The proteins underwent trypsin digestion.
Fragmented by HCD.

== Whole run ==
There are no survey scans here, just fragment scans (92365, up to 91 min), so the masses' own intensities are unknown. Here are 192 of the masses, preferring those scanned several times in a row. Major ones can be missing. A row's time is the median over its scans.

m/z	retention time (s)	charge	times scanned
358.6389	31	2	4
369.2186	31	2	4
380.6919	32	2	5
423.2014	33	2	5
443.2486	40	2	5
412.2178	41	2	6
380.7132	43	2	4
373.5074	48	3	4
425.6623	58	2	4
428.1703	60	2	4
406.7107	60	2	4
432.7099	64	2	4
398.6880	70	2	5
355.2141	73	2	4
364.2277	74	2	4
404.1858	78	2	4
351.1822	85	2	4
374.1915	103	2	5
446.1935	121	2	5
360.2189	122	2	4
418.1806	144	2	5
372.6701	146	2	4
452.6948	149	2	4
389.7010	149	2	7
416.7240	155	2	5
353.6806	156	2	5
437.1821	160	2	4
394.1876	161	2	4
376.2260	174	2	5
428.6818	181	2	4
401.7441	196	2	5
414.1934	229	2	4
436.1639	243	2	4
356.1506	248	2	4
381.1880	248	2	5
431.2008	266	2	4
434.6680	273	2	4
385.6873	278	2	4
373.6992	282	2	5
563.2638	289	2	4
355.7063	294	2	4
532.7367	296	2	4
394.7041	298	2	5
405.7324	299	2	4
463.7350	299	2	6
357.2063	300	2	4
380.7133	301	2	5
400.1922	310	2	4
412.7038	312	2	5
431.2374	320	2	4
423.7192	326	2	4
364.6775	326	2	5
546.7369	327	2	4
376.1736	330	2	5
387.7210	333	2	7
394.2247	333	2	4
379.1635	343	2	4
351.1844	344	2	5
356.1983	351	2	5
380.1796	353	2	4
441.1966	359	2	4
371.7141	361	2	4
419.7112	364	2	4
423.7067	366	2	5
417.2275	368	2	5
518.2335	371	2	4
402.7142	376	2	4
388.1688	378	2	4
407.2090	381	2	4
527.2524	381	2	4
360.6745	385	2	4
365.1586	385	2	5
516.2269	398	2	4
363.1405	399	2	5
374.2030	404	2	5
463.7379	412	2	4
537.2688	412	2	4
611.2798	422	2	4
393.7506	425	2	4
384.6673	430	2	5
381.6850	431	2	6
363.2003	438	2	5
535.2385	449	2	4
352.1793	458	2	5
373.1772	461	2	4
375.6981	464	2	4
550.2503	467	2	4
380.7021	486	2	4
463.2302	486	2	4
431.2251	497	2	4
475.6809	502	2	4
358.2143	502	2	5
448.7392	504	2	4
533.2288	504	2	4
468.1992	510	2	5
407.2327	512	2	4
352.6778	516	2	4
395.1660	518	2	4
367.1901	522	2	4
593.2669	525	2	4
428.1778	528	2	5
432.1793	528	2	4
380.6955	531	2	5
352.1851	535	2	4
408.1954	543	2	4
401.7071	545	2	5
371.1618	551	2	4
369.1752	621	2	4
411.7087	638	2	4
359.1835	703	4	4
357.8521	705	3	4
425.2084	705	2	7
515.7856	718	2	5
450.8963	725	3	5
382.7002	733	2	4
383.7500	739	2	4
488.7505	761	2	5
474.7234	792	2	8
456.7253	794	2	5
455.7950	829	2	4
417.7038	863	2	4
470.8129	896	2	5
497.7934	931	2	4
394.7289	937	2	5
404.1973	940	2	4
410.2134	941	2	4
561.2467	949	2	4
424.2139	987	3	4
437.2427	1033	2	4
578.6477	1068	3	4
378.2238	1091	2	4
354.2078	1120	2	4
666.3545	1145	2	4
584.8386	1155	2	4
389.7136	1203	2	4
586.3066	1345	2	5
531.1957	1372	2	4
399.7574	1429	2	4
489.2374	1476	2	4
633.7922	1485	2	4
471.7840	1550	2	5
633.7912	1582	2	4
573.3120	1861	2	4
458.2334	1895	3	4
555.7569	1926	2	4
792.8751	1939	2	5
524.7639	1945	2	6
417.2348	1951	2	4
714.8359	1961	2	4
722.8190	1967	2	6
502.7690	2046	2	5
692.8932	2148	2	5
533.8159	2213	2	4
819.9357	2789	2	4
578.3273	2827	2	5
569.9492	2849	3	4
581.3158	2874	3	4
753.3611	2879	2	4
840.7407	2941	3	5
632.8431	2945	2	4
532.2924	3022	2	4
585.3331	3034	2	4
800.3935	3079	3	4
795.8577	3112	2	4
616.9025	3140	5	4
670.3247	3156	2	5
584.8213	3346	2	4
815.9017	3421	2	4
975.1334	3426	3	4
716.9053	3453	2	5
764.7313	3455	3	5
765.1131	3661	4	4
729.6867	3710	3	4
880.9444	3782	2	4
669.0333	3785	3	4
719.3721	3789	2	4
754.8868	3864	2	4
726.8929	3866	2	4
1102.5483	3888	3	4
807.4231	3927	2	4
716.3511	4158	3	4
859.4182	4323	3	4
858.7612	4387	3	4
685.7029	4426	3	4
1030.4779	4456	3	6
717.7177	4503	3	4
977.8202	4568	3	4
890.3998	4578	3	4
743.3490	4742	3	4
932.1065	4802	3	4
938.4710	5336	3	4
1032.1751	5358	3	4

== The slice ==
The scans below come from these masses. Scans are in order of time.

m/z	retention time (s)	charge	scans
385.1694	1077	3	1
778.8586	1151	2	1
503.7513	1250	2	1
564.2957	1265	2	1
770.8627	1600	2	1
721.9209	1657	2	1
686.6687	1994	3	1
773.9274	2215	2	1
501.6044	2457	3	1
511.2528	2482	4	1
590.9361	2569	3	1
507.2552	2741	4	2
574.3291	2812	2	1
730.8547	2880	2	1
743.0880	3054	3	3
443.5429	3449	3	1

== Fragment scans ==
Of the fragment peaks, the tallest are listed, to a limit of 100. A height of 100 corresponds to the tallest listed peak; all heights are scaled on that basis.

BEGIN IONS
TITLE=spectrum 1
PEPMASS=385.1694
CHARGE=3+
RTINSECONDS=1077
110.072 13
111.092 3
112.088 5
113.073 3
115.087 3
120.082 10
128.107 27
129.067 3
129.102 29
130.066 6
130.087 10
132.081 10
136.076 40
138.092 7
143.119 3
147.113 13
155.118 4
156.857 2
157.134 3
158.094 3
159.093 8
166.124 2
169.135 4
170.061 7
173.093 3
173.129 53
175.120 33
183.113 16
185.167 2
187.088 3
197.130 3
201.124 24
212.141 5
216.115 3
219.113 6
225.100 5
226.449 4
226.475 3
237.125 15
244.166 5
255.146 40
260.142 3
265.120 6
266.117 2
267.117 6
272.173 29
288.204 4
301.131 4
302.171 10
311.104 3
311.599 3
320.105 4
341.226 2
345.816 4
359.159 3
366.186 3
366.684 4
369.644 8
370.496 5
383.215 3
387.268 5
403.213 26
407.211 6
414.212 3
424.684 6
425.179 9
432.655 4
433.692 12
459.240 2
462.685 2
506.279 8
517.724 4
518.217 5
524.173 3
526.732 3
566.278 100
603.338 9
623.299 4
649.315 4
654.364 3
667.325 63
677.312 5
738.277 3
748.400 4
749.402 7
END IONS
Identified fragments: -
Candidate sequences: no confident match

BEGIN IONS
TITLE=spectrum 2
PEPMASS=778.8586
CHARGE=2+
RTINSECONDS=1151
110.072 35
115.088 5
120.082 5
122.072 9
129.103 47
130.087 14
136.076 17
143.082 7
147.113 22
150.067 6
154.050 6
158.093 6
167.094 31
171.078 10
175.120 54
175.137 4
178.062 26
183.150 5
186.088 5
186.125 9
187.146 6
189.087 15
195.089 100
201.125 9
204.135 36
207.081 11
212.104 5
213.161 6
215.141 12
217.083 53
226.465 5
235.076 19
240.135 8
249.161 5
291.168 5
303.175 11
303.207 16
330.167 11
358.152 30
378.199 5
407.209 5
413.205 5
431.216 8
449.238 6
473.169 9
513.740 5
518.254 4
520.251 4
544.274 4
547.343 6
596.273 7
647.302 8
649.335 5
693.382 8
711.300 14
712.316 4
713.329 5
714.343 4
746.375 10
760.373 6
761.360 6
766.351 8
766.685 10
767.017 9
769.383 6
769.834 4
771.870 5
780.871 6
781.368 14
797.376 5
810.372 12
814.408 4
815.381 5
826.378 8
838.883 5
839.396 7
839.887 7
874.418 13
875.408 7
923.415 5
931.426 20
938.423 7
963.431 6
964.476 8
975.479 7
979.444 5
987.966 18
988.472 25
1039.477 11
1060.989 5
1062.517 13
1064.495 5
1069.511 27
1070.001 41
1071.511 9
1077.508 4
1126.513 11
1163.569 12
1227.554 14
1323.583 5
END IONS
Identified fragments: 147.113 -> y1, 204.135 -> y2, 291.168 -> y3, 378.199 -> y4, 449.238 -> y5, 596.273 -> y6, 711.300 -> y7, 810.372 -> y8, 938.423 -> y9, 1039.477 -> y10, 1126.513 -> y11, 1227.554 -> y12, 217.083 -> b2, 330.167 -> b3, 431.216 -> b4, 129.103 -> y1-H2O, 130.087 -> y1-NH3, 186.125 -> y2-H2O, 647.302 -> y7-CH4SO, 746.375 -> y8-CH4SO, 975.479 -> y10-CH4SO, 1062.517 -> y11-CH4SO, 413.205 -> b4-H2O, 189.087 -> a2
Candidate sequences:
1. SEITSTQVDM[Oxidation]ASSGK [very high, 99%]

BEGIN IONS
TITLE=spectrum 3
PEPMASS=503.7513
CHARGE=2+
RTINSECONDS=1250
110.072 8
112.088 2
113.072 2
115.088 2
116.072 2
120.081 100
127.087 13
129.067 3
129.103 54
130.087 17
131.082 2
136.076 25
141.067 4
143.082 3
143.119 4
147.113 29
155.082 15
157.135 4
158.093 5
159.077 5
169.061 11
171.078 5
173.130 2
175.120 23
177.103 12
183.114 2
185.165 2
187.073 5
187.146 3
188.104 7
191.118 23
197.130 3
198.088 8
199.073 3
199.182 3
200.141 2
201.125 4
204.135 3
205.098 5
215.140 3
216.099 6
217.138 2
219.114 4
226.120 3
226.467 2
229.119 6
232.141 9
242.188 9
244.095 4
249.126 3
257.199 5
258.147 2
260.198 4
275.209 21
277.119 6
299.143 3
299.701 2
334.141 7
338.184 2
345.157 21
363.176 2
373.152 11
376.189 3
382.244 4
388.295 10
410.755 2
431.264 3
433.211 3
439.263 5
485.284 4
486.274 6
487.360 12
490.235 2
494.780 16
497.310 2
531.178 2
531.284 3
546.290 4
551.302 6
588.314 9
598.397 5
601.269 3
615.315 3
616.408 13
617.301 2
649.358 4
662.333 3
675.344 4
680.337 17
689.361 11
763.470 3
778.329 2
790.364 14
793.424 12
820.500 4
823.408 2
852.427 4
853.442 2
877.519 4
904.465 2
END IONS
Identified fragments: 175.120 -> y1, 232.141 -> y2, 588.314 -> y6, 689.361 -> y7, 852.427 -> y8, 155.082 -> b2, 158.093 -> y1-NH3, 127.087 -> a2, 112.088 -> imm. R-NH3, 136.076 -> imm. Y
Candidate sequences:
1. GPYTGIADGR [moderate, 80%]
2. something unlisted [very low, 20%]

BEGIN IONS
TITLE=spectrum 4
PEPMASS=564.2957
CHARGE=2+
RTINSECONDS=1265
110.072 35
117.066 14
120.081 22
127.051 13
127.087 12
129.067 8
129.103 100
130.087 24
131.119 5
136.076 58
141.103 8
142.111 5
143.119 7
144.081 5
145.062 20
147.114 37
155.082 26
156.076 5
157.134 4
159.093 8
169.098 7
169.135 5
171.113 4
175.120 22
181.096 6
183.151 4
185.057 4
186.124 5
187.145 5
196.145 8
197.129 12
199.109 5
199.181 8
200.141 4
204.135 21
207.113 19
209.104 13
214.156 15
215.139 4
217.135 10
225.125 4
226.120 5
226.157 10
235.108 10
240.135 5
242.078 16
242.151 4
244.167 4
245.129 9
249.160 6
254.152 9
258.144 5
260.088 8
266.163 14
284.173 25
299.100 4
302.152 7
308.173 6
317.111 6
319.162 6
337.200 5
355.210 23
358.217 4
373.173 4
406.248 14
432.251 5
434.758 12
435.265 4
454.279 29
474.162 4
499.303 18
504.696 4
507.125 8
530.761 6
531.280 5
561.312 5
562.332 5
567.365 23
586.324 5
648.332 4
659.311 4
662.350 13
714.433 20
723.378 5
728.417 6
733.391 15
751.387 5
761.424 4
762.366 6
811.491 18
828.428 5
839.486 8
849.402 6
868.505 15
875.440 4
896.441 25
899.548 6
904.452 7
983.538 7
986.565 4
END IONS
Identified fragments: 147.114 -> y1, 284.173 -> y2, 355.210 -> y3, 454.279 -> y4, 567.365 -> y5, 714.433 -> y6, 811.491 -> y7, 406.248 -> y7++, 868.505 -> y8, 434.758 -> y8++, 983.538 -> y9, 145.062 -> b2, 260.088 -> b3, 317.111 -> b4, 129.103 -> y1-H2O, 130.087 -> y1-NH3, 266.163 -> y2-H2O, 337.200 -> y3-H2O, 127.051 -> b2-H2O, 242.078 -> b3-H2O, 299.100 -> b4-H2O, 117.066 -> a2, 302.152 -> int. GPF, 308.173 -> int. VAH, 358.217 -> int. PFI, 110.072 -> imm. H, 120.081 -> imm. F
Candidate sequences:
1. GSDGPFIVAHK [very high, 99%]

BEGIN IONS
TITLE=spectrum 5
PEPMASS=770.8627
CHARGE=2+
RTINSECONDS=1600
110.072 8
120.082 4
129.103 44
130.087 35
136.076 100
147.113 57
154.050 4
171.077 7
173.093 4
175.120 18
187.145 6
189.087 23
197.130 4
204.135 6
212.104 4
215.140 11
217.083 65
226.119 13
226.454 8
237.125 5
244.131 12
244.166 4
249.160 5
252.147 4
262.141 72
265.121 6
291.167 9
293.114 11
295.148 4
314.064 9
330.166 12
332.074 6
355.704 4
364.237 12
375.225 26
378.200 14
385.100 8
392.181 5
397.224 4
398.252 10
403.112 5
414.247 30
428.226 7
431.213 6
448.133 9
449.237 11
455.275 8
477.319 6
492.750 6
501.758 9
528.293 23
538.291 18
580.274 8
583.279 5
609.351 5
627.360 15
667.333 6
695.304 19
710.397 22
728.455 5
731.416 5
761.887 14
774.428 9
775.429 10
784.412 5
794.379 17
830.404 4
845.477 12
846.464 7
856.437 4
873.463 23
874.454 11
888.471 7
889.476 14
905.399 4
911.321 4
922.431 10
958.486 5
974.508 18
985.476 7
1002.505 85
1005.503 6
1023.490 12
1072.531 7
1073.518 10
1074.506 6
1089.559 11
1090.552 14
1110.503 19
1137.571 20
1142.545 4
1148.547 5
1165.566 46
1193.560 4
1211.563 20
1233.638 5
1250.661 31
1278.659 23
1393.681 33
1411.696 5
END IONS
Compared with scan 2, this peptide measures about 15.99 Da lighter. The peaks in common include that scan's b2, b3, b4, y1, y2, y3, y4 and y5. Moved by the same mass: scan 2's y6 to 580.274, y7 to 695.304, y8 to 794.379, y9 to 922.431, y10 to 1023.490.
Identified fragments: 147.113 -> y1, 204.135 -> y2, 291.167 -> y3, 378.200 -> y4, 449.237 -> y5, 580.274 -> y6, 695.304 -> y7, 794.379 -> y8, 922.431 -> y9, 1023.490 -> y10, 1110.503 -> y11, 1211.563 -> y12, 217.083 -> b2, 330.166 -> b3, 431.213 -> b4, 129.103 -> y1-H2O, 130.087 -> y1-NH3, 905.399 -> y9-NH3, 1193.560 -> y12-H2O, 189.087 -> a2
Candidate sequences:
1. SEITSTQVDMASSGK [very high, 99%]
Probable second peptide in the scan: RLQGPGTYEYLDK, charge 2, m/z 770.39; its peaks: 262.141 -> y2, 375.225 -> y3, 398.252 -> b3, 455.275 -> b4, 538.291 -> y4, 609.351 -> b6, 667.333 -> y5, 710.397 -> b7, 873.463 -> b8, 1002.505 -> b9, 1142.545 -> y10, 1165.566 -> b10, 1278.659 -> b11, 1393.681 -> b12

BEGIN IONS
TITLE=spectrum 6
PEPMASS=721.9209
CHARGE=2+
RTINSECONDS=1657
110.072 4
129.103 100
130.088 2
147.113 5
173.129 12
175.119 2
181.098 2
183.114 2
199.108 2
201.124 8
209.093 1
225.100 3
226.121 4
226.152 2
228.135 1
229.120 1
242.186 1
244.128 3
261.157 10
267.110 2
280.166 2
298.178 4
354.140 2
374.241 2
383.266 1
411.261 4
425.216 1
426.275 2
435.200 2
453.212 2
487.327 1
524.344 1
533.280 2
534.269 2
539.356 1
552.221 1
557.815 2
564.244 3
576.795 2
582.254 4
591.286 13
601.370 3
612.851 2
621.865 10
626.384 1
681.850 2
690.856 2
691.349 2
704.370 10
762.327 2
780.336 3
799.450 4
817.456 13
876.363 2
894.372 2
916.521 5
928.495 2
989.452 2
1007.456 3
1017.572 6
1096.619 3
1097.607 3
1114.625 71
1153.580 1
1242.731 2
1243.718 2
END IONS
Identified fragments: 175.119 -> y1, 534.269 -> y6, 591.286 -> y7, 704.370 -> y8, 817.456 -> y9, 916.521 -> y10, 1017.572 -> y11, 1114.625 -> y12, 557.815 -> y12++, 1242.731 -> y13, 621.865 -> y13++, 201.124 -> b2, 426.275 -> b4, 626.384 -> b6, 799.450 -> y9-H2O, 1096.619 -> y12-H2O, 1097.607 -> y12-NH3, 183.114 -> b2-H2O, 173.129 -> a2, 181.098 -> int. PT-H2O, 199.108 -> int. PT, 242.186 -> int. IK, 280.166 -> int. PTV-H2O, 298.178 -> int. PTV, 383.266 -> int. VLIG, 411.261 -> int. PTVL, 524.344 -> int. PTVLI
Candidate sequences:
1. SIKPTVLIGSSGAGR [very high, 99%]

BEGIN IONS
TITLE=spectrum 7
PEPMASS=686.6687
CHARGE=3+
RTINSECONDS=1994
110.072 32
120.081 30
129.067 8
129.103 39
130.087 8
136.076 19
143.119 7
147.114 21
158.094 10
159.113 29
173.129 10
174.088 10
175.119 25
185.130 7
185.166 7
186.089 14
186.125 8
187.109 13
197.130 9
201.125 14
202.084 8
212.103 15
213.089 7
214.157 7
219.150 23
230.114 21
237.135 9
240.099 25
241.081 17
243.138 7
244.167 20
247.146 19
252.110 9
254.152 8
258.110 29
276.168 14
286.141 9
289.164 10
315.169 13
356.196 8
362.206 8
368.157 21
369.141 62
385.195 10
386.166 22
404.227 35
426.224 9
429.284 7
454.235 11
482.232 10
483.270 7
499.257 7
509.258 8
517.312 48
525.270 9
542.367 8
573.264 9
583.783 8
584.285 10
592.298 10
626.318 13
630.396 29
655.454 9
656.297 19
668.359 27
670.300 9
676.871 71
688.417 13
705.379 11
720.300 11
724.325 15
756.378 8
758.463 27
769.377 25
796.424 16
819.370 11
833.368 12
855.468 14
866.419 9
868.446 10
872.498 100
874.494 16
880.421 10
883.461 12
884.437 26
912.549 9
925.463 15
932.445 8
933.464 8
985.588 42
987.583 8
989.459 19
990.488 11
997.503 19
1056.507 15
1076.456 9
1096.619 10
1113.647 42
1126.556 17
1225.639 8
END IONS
Identified fragments: 175.119 -> y1, 289.164 -> y2, 426.224 -> y3, 573.264 -> y4, 720.300 -> y5, 833.368 -> y6, 932.445 -> y7, 247.146 -> b2, 483.270 -> b4, 668.359 -> b6, 884.437 -> b8, 997.503 -> b9, 499.257 -> b9++, 1126.556 -> b10, 1225.639 -> b11, 158.094 -> y1-NH3, 509.258 -> y4-CH4SO, 656.297 -> y5-CH4SO, 769.377 -> y6-CH4SO, 868.446 -> y7-CH4SO, 866.419 -> b8-H2O, 219.150 -> a2, 110.072 -> imm. H, 120.081 -> imm. F
Candidate sequences:
1. FVVHNASELEVLM[Oxidation]M[Oxidation]HNR [very high, 99%]
Probable second peptide in the scan: SVQMEGLTYGASK, charge 2, m/z 685.83; its peaks: 147.114 -> y1, 187.109 -> b2, 315.169 -> b3, 362.206 -> y4, 525.270 -> y5, 626.318 -> y6, 796.424 -> y8, 925.463 -> y9, 1056.507 -> y10

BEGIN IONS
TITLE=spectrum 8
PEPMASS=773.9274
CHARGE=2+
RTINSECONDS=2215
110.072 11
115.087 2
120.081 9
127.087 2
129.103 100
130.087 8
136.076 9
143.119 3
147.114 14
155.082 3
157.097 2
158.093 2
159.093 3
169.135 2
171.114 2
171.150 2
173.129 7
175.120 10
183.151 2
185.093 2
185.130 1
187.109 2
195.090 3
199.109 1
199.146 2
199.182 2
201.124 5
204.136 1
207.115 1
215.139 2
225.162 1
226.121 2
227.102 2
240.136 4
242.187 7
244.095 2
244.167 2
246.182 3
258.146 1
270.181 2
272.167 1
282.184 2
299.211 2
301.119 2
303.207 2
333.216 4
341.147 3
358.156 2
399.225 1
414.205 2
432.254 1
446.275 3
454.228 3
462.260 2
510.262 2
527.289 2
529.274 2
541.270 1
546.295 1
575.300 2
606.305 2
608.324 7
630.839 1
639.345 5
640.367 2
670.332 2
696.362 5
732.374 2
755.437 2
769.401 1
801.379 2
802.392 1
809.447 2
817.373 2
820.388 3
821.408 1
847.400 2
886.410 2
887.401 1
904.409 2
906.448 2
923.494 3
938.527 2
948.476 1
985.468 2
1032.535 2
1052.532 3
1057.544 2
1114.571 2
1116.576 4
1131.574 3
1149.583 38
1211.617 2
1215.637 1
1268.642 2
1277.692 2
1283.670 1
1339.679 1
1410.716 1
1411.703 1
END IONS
Identified fragments: 147.114 -> y1, 246.182 -> y2, 333.216 -> y3, 462.260 -> y4, 696.362 -> y6, 809.447 -> y7, 923.494 -> y8, 1052.532 -> y9, 1149.583 -> y10, 575.300 -> y10++, 1277.692 -> y11, 639.345 -> y11++, 157.097 -> b2, 270.181 -> b3, 938.527 -> b9, 130.087 -> y1-NH3, 906.448 -> y8-NH3, 1131.574 -> y10-H2O, 630.839 -> y11-NH3++, 1283.670 -> b12-H2O, 129.103 -> a2, 242.187 -> a3, 143.119 -> int. GL-CO, 171.114 -> int. GL, 173.129 -> int. LS-CO, 187.109 -> int. SV, 199.109 -> int. PE-CO, 201.124 -> int. LS, 227.102 -> int. PE, 244.095 -> int. EN, 299.211 -> int. GLK, 341.147 -> int. PEN, 541.270 -> int. PENLS, 120.081 -> imm. F
Candidate sequences:
1. VGLKPENLSFESVK [very high, 99%]

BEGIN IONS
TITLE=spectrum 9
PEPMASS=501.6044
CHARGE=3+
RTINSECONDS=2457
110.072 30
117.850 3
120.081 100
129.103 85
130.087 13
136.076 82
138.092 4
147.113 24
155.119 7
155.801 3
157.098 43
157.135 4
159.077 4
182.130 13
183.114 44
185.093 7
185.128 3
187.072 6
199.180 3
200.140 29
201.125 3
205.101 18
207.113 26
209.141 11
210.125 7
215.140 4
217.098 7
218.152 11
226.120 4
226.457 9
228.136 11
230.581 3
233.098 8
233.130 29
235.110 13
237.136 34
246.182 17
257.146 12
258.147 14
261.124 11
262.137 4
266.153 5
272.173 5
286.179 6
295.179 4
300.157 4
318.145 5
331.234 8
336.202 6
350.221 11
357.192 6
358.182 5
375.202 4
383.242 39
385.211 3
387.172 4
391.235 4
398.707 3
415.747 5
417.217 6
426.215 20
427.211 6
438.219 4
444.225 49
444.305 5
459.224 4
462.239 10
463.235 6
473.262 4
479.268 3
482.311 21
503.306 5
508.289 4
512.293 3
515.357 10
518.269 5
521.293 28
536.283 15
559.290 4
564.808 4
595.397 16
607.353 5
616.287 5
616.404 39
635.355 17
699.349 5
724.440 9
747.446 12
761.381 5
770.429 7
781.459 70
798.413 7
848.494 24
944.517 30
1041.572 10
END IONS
Identified fragments: 147.113 -> y1, 246.182 -> y2, 383.242 -> y3, 482.311 -> y4, 595.397 -> y5, 724.440 -> y6, 781.459 -> y7, 391.235 -> y7++, 944.517 -> y8, 1041.572 -> y9, 521.293 -> y9++, 564.808 -> y10++, 228.136 -> b2, 375.202 -> b3, 462.239 -> b4, 559.290 -> b5, 129.103 -> y1-H2O, 130.087 -> y1-NH3, 512.293 -> y9-H2O++, 210.125 -> b2-H2O, 357.192 -> b3-H2O, 358.182 -> b3-NH3, 444.225 -> b4-H2O, 200.140 -> a2, 157.098 -> int. SP-CO, 159.077 -> int. GE-CO, 185.093 -> int. SP, 187.072 -> int. GE, 207.113 -> int. FS-CO, 209.141 -> int. VH-CO, 217.098 -> int. FS-H2O, 233.130 -> int. PY-CO, 235.110 -> int. FS, 237.136 -> int. VH, 261.124 -> int. PY, 300.157 -> int. GEL, 318.145 -> int. PYG, 336.202 -> int. VHV, 350.221 -> int. LVH, 110.072 -> imm. H, 120.081 -> imm. F, 136.076 -> imm. Y
Candidate sequences:
1. QVFSPYGELVHVK [very high, 99%]

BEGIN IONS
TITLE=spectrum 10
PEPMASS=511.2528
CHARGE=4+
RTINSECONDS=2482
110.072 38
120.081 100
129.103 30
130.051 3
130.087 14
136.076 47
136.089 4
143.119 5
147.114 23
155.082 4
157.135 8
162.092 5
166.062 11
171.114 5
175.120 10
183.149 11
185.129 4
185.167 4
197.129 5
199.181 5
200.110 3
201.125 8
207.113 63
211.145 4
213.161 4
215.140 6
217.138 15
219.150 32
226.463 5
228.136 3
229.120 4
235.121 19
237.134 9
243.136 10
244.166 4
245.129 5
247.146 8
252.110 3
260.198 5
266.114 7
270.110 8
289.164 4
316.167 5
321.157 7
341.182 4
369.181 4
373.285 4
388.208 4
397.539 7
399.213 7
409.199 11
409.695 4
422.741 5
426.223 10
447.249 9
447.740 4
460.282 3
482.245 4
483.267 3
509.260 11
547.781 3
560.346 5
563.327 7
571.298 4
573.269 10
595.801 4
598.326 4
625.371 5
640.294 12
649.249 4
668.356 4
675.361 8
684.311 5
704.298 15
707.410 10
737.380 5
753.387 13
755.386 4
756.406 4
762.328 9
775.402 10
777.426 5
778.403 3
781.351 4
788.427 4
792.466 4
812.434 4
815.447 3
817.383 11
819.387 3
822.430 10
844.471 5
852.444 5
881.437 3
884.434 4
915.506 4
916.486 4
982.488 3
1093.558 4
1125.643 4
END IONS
Relative to scan 7, this peptide measures about 16.00 Da lighter. The peaks in common include scan 7's b2, b4, b6, b8, y1, y2 and y3. Moved by the same mass: scan 7's y5 to 704.298, y6 to 817.383.
Identified fragments: 175.120 -> y1, 289.164 -> y2, 426.223 -> y3, 704.298 -> y5, 817.383 -> y6, 409.199 -> y6++, 247.146 -> b2, 483.267 -> b4, 668.356 -> b6, 755.386 -> b7, 884.434 -> b8, 509.260 -> y4-CH4SO, 753.387 -> y6-CH4SO, 737.380 -> b7-H2O, 219.150 -> a2, 110.072 -> imm. H, 120.081 -> imm. F
Candidate sequences:
1. FVVHNASELEVLMM[Oxidation]HNR [high, 85%]
2. FVVHNASELEVLM[Oxidation]MHNR [very low, 10%]

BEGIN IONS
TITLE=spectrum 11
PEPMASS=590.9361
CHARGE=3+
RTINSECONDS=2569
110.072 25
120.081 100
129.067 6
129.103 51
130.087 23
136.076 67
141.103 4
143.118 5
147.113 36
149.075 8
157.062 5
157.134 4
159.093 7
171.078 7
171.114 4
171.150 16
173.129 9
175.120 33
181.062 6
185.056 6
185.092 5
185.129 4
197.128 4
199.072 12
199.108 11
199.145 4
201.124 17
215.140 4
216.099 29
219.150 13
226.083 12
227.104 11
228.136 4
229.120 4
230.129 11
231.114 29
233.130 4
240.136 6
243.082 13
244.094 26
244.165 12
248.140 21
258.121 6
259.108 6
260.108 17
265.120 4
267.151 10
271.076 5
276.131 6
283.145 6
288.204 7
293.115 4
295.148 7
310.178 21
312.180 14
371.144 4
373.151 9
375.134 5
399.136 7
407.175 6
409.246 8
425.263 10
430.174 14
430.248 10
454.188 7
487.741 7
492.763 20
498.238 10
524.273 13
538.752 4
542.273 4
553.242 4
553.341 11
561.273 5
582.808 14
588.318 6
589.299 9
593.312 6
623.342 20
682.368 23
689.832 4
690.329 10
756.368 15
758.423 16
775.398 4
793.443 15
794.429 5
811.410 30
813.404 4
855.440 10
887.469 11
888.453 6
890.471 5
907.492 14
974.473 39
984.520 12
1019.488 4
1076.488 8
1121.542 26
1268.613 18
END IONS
Identified fragments: 175.120 -> y1, 312.180 -> y2, 425.263 -> y3, 682.368 -> y5, 811.410 -> y6, 974.473 -> y7, 487.741 -> y7++, 1121.542 -> y8, 561.273 -> y8++, 1268.613 -> y9, 244.094 -> b2, 375.134 -> b3, 689.832 -> y10-H2O++, 690.329 -> y10-NH3++, 226.083 -> b2-H2O, 216.099 -> a2, 407.175 -> int. MQF, 110.072 -> imm. H, 120.081 -> imm. F, 136.076 -> imm. Y
Candidate sequences:
1. NEMQFFYEEQLHR [very high, 99%]
Probable second peptide in the scan: QFNGLVDVYK, charge 2, m/z 591.81; its peaks: 147.113 -> y1, 310.178 -> y2, 409.246 -> y3, 524.273 -> y4, 623.342 -> y5, 907.492 -> y8

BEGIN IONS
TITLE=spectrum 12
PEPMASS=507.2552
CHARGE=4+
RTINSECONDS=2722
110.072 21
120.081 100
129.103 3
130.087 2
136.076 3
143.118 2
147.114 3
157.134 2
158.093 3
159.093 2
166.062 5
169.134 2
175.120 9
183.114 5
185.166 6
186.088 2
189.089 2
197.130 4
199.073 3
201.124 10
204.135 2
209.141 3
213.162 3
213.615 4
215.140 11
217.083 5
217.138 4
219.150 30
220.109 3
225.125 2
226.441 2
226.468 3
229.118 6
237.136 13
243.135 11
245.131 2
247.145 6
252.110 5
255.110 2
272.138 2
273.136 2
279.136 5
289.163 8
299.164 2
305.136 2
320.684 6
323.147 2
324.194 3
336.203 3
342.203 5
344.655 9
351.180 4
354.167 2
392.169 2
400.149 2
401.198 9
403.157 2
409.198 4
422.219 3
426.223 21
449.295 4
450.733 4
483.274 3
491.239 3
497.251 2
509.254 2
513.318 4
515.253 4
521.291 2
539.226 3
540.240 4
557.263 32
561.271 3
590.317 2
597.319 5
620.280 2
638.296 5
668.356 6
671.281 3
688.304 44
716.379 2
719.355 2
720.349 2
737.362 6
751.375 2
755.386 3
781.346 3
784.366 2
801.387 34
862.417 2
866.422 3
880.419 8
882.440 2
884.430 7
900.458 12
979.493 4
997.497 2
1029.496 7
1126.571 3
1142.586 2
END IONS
Relative to scan 10, this peptide measures about 15.99 Da lighter. Shared peaks include scan 10's b2, b4, b6, b7, b8, y1, y2 and y3. Moved by the same mass, divided by the ion's charge: scan 10's y5 to 688.304, y6 to 801.387, y6++ to 401.198.
Identified fragments: 175.120 -> y1, 289.163 -> y2, 426.223 -> y3, 213.615 -> y3++, 557.263 -> y4, 279.136 -> y4++, 688.304 -> y5, 344.655 -> y5++, 801.387 -> y6, 401.198 -> y6++, 900.458 -> y7, 450.733 -> y7++, 1029.496 -> y8, 515.253 -> y8++, 1142.586 -> y9, 247.145 -> b2, 483.274 -> b4, 597.319 -> b5, 299.164 -> b5++, 668.356 -> b6, 755.386 -> b7, 884.430 -> b8, 158.093 -> y1-NH3, 272.138 -> y2-NH3, 409.198 -> y3-NH3, 540.240 -> y4-NH3, 671.281 -> y5-NH3, 784.366 -> y6-NH3, 866.422 -> b8-H2O, 219.150 -> a2, 185.166 -> int. VL-CO, 186.088 -> int. NA, 189.089 -> int. SE-CO, 199.073 -> int. SE-H2O, 201.124 -> int. EV-CO, 209.141 -> int. VH-CO, 213.162 -> int. VL, 215.140 -> int. EL-CO, 217.083 -> int. SE, 217.138 -> int. LM-CO, 225.125 -> int. EL-H2O, 229.118 -> int. EV, 237.136 -> int. VH, 243.135 -> int. EL, 245.131 -> int. LM, 252.110 -> int. HN, 323.147 -> int. HNA, 324.194 -> int. LEV-H2O, 336.203 -> int. VVH, 342.203 -> int. LEV, 351.180 -> int. VHN, 400.149 -> int. MMH, 422.219 -> int. VHNA, 110.072 -> imm. H, 120.081 -> imm. F
Candidate sequences:
1. FVVHNASELEVLMMHNR [very high, 99%]

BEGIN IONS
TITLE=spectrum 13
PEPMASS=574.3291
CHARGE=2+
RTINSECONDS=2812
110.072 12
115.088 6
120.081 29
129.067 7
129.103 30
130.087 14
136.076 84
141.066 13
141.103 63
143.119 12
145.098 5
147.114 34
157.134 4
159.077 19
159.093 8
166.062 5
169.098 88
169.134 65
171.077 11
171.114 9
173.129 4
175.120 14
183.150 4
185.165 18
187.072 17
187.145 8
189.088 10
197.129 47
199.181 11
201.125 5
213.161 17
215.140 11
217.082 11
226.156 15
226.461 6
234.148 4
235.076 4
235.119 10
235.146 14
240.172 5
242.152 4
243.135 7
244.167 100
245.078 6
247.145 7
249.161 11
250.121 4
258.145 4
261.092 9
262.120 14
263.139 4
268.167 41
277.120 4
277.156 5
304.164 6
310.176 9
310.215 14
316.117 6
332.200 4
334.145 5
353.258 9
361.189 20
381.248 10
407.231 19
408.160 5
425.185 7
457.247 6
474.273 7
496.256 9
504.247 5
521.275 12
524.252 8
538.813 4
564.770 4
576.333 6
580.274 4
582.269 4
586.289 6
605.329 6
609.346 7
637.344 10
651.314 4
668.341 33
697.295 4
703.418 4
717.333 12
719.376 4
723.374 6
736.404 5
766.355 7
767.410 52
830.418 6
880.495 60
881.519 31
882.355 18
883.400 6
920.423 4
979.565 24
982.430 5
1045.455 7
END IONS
Identified fragments: 147.114 -> y1, 244.167 -> y2, 407.231 -> y3, 521.275 -> y4, 668.341 -> y5, 767.410 -> y6, 880.495 -> y7, 979.565 -> y8, 538.813 -> y9++, 169.098 -> b2, 268.167 -> b3, 381.248 -> b4, 129.103 -> y1-H2O, 130.087 -> y1-NH3, 226.156 -> y2-H2O, 504.247 -> y4-NH3, 651.314 -> y5-NH3, 141.103 -> a2, 240.172 -> a3, 353.258 -> a4, 169.134 -> int. PV-CO, 185.165 -> int. VI-CO, 197.129 -> int. PV, 213.161 -> int. VI, 247.145 -> int. VF, 262.120 -> int. FN, 310.215 -> int. PVI, 361.189 -> int. VFN, 425.185 -> int. FNY, 474.273 -> int. IVFN, 524.252 -> int. VFNY, 120.081 -> imm. F, 136.076 -> imm. Y
Candidate sequences:
1. APVIVFNYPK [very high, 99%]

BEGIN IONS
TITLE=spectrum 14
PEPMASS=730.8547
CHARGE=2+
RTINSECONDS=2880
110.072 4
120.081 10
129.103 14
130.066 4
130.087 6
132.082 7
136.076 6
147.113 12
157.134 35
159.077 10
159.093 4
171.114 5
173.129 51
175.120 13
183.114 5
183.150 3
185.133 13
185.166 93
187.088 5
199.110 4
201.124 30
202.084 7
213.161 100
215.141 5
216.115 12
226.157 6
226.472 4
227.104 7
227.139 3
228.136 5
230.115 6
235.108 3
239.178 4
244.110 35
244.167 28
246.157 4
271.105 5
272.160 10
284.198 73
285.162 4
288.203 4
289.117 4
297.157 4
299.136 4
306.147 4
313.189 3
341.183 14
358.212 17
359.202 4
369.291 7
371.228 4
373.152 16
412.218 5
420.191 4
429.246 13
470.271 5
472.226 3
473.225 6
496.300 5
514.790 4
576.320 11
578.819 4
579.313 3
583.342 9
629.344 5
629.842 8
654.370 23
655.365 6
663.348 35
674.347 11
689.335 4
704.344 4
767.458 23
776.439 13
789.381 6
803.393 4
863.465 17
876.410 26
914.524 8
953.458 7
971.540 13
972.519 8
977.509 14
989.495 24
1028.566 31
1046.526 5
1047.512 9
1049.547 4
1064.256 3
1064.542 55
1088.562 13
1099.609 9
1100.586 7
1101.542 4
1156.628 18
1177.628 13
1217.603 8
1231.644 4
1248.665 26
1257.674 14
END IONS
Identified fragments: 175.120 -> y1, 288.203 -> y2, 674.347 -> y5, 789.381 -> y6, 876.410 -> y7, 989.495 -> y8, 1088.562 -> y9, 1217.603 -> y10, 244.110 -> b2, 373.152 -> b3, 472.226 -> b4, 216.115 -> a2, 159.093 -> imm. W
Candidate sequences:
1. GWEVLSDQEQ[Deamidated]IR [low, 45%]
2. GWEVLSDQ[Deamidated]EQIR [low, 40%]

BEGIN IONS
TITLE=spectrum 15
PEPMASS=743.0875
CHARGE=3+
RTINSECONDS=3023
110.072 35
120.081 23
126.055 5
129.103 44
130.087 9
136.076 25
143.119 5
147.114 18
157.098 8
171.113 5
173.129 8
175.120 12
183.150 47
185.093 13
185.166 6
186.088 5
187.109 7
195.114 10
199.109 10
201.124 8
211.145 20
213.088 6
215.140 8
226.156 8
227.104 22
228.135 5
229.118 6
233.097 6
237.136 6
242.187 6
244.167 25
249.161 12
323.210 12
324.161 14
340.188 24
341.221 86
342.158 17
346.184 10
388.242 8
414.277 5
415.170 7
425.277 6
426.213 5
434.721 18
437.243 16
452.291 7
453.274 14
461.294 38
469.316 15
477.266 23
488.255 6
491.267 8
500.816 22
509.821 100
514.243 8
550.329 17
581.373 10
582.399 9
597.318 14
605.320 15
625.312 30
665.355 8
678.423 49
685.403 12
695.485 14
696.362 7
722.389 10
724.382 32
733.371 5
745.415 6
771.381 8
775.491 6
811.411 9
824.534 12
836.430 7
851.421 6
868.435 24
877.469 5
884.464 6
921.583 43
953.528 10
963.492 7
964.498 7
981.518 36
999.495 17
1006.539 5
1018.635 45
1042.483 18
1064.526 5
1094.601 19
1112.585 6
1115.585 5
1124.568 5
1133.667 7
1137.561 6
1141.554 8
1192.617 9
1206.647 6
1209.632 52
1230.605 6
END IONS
Identified fragments: 147.114 -> y1, 244.167 -> y2, 341.221 -> y3, 171.113 -> y3++, 469.316 -> y4, 582.399 -> y5, 695.485 -> y6, 824.534 -> y7, 921.583 -> y8, 461.294 -> y8++, 1018.635 -> y9, 509.821 -> y9++, 1133.667 -> y10, 211.145 -> b2, 488.255 -> b4, 625.312 -> b5, 724.382 -> b6, 811.411 -> b7, 868.435 -> b8, 434.721 -> b8++, 981.518 -> b9, 491.267 -> b9++, 1094.601 -> b10, 1209.632 -> b11, 605.320 -> b11++, 129.103 -> y1-H2O, 130.087 -> y1-NH3, 226.156 -> y2-H2O, 323.210 -> y3-H2O, 452.291 -> y4-NH3, 500.816 -> y9-H2O++, 426.213 -> b8-NH3++, 964.498 -> b9-NH3, 1192.617 -> b11-NH3, 183.150 -> a2, 597.318 -> a5, 953.528 -> a9, 185.093 -> int. DP-CO, 187.109 -> int. VS, 195.114 -> int. PP, 199.109 -> int. PE-CO, 201.124 -> int. LD-CO, 213.088 -> int. DP, 227.104 -> int. PE, 229.118 -> int. LD, 237.136 -> int. HV, 242.187 -> int. IK, 340.188 -> int. PEL, 437.243 -> int. PPEL, 453.274 -> int. PELI, 514.243 -> int. YNHV, 550.329 -> int. PPELI, 678.423 -> int. PPELIK, 110.072 -> imm. H, 136.076 -> imm. Y
Candidate sequences:
1. PIYNHVSGLLDPPELIKPPK [very high, 99%]

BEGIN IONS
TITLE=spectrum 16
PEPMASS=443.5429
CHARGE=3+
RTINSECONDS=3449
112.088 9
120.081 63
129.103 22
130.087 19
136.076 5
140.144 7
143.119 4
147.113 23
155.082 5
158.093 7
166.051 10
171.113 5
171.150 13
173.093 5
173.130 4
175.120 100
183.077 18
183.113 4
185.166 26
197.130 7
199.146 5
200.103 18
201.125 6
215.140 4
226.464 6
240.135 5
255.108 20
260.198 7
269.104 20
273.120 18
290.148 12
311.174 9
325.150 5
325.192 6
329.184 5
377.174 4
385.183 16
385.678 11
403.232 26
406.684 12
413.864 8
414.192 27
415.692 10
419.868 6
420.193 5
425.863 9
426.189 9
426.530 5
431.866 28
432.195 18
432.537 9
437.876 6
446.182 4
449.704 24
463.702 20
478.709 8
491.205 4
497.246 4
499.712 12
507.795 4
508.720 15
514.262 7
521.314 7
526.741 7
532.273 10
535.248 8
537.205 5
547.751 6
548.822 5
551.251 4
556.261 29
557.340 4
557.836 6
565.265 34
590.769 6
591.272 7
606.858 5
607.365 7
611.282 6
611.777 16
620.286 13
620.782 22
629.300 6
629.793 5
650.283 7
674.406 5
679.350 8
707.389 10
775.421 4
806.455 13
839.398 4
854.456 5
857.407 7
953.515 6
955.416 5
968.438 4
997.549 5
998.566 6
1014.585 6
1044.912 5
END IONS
Identified fragments: 175.120 -> y1, 290.148 -> y2, 403.232 -> y3, 532.273 -> y4, 679.350 -> y5, 508.720 -> y8++, 565.265 -> y9++, 629.300 -> y10++, 419.868 -> y10+++, 200.103 -> b2, 537.205 -> b5, 650.283 -> b6, 158.093 -> y1-NH3, 273.120 -> y2-NH3, 514.262 -> y4-H2O, 499.712 -> y8-H2O++, 556.261 -> y9-H2O++, 620.286 -> y10-H2O++, 620.782 -> y10-NH3++, 183.077 -> b2-NH3, 437.876 -> p-NH3+++, 112.088 -> imm. R-NH3, 120.081 -> imm. F
Candidate sequences:
1. AQLGEIFELDR with a calcium ion in place of two protons (+37.947 Da) (unlocalised) [high, 90%]

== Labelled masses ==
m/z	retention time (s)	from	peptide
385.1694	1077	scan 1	unknown
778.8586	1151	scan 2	SEITSTQVDM[Oxidation]ASSGK
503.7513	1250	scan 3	GPYTGIADGR (uncertain)
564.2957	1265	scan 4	GSDGPFIVAHK
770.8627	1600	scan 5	SEITSTQVDMASSGK
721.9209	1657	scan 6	SIKPTVLIGSSGAGR
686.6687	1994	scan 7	FVVHNASELEVLM[Oxidation]M[Oxidation]HNR
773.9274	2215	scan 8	VGLKPENLSFESVK
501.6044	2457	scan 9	QVFSPYGELVHVK
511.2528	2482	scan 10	FVVHNASELEVLMM[Oxidation]HNR (site uncertain)
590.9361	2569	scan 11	NEMQFFYEEQLHR
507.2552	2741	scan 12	FVVHNASELEVLMMHNR
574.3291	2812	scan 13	APVIVFNYPK
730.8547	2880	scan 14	GWEVLSDQEQ[Deamidated]IR (site uncertain)
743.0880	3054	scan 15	PIYNHVSGLLDPPELIKPPK
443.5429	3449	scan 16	AQLGEIFELDR with a calcium ion in place of two protons (+37.947 Da) (unlocalised)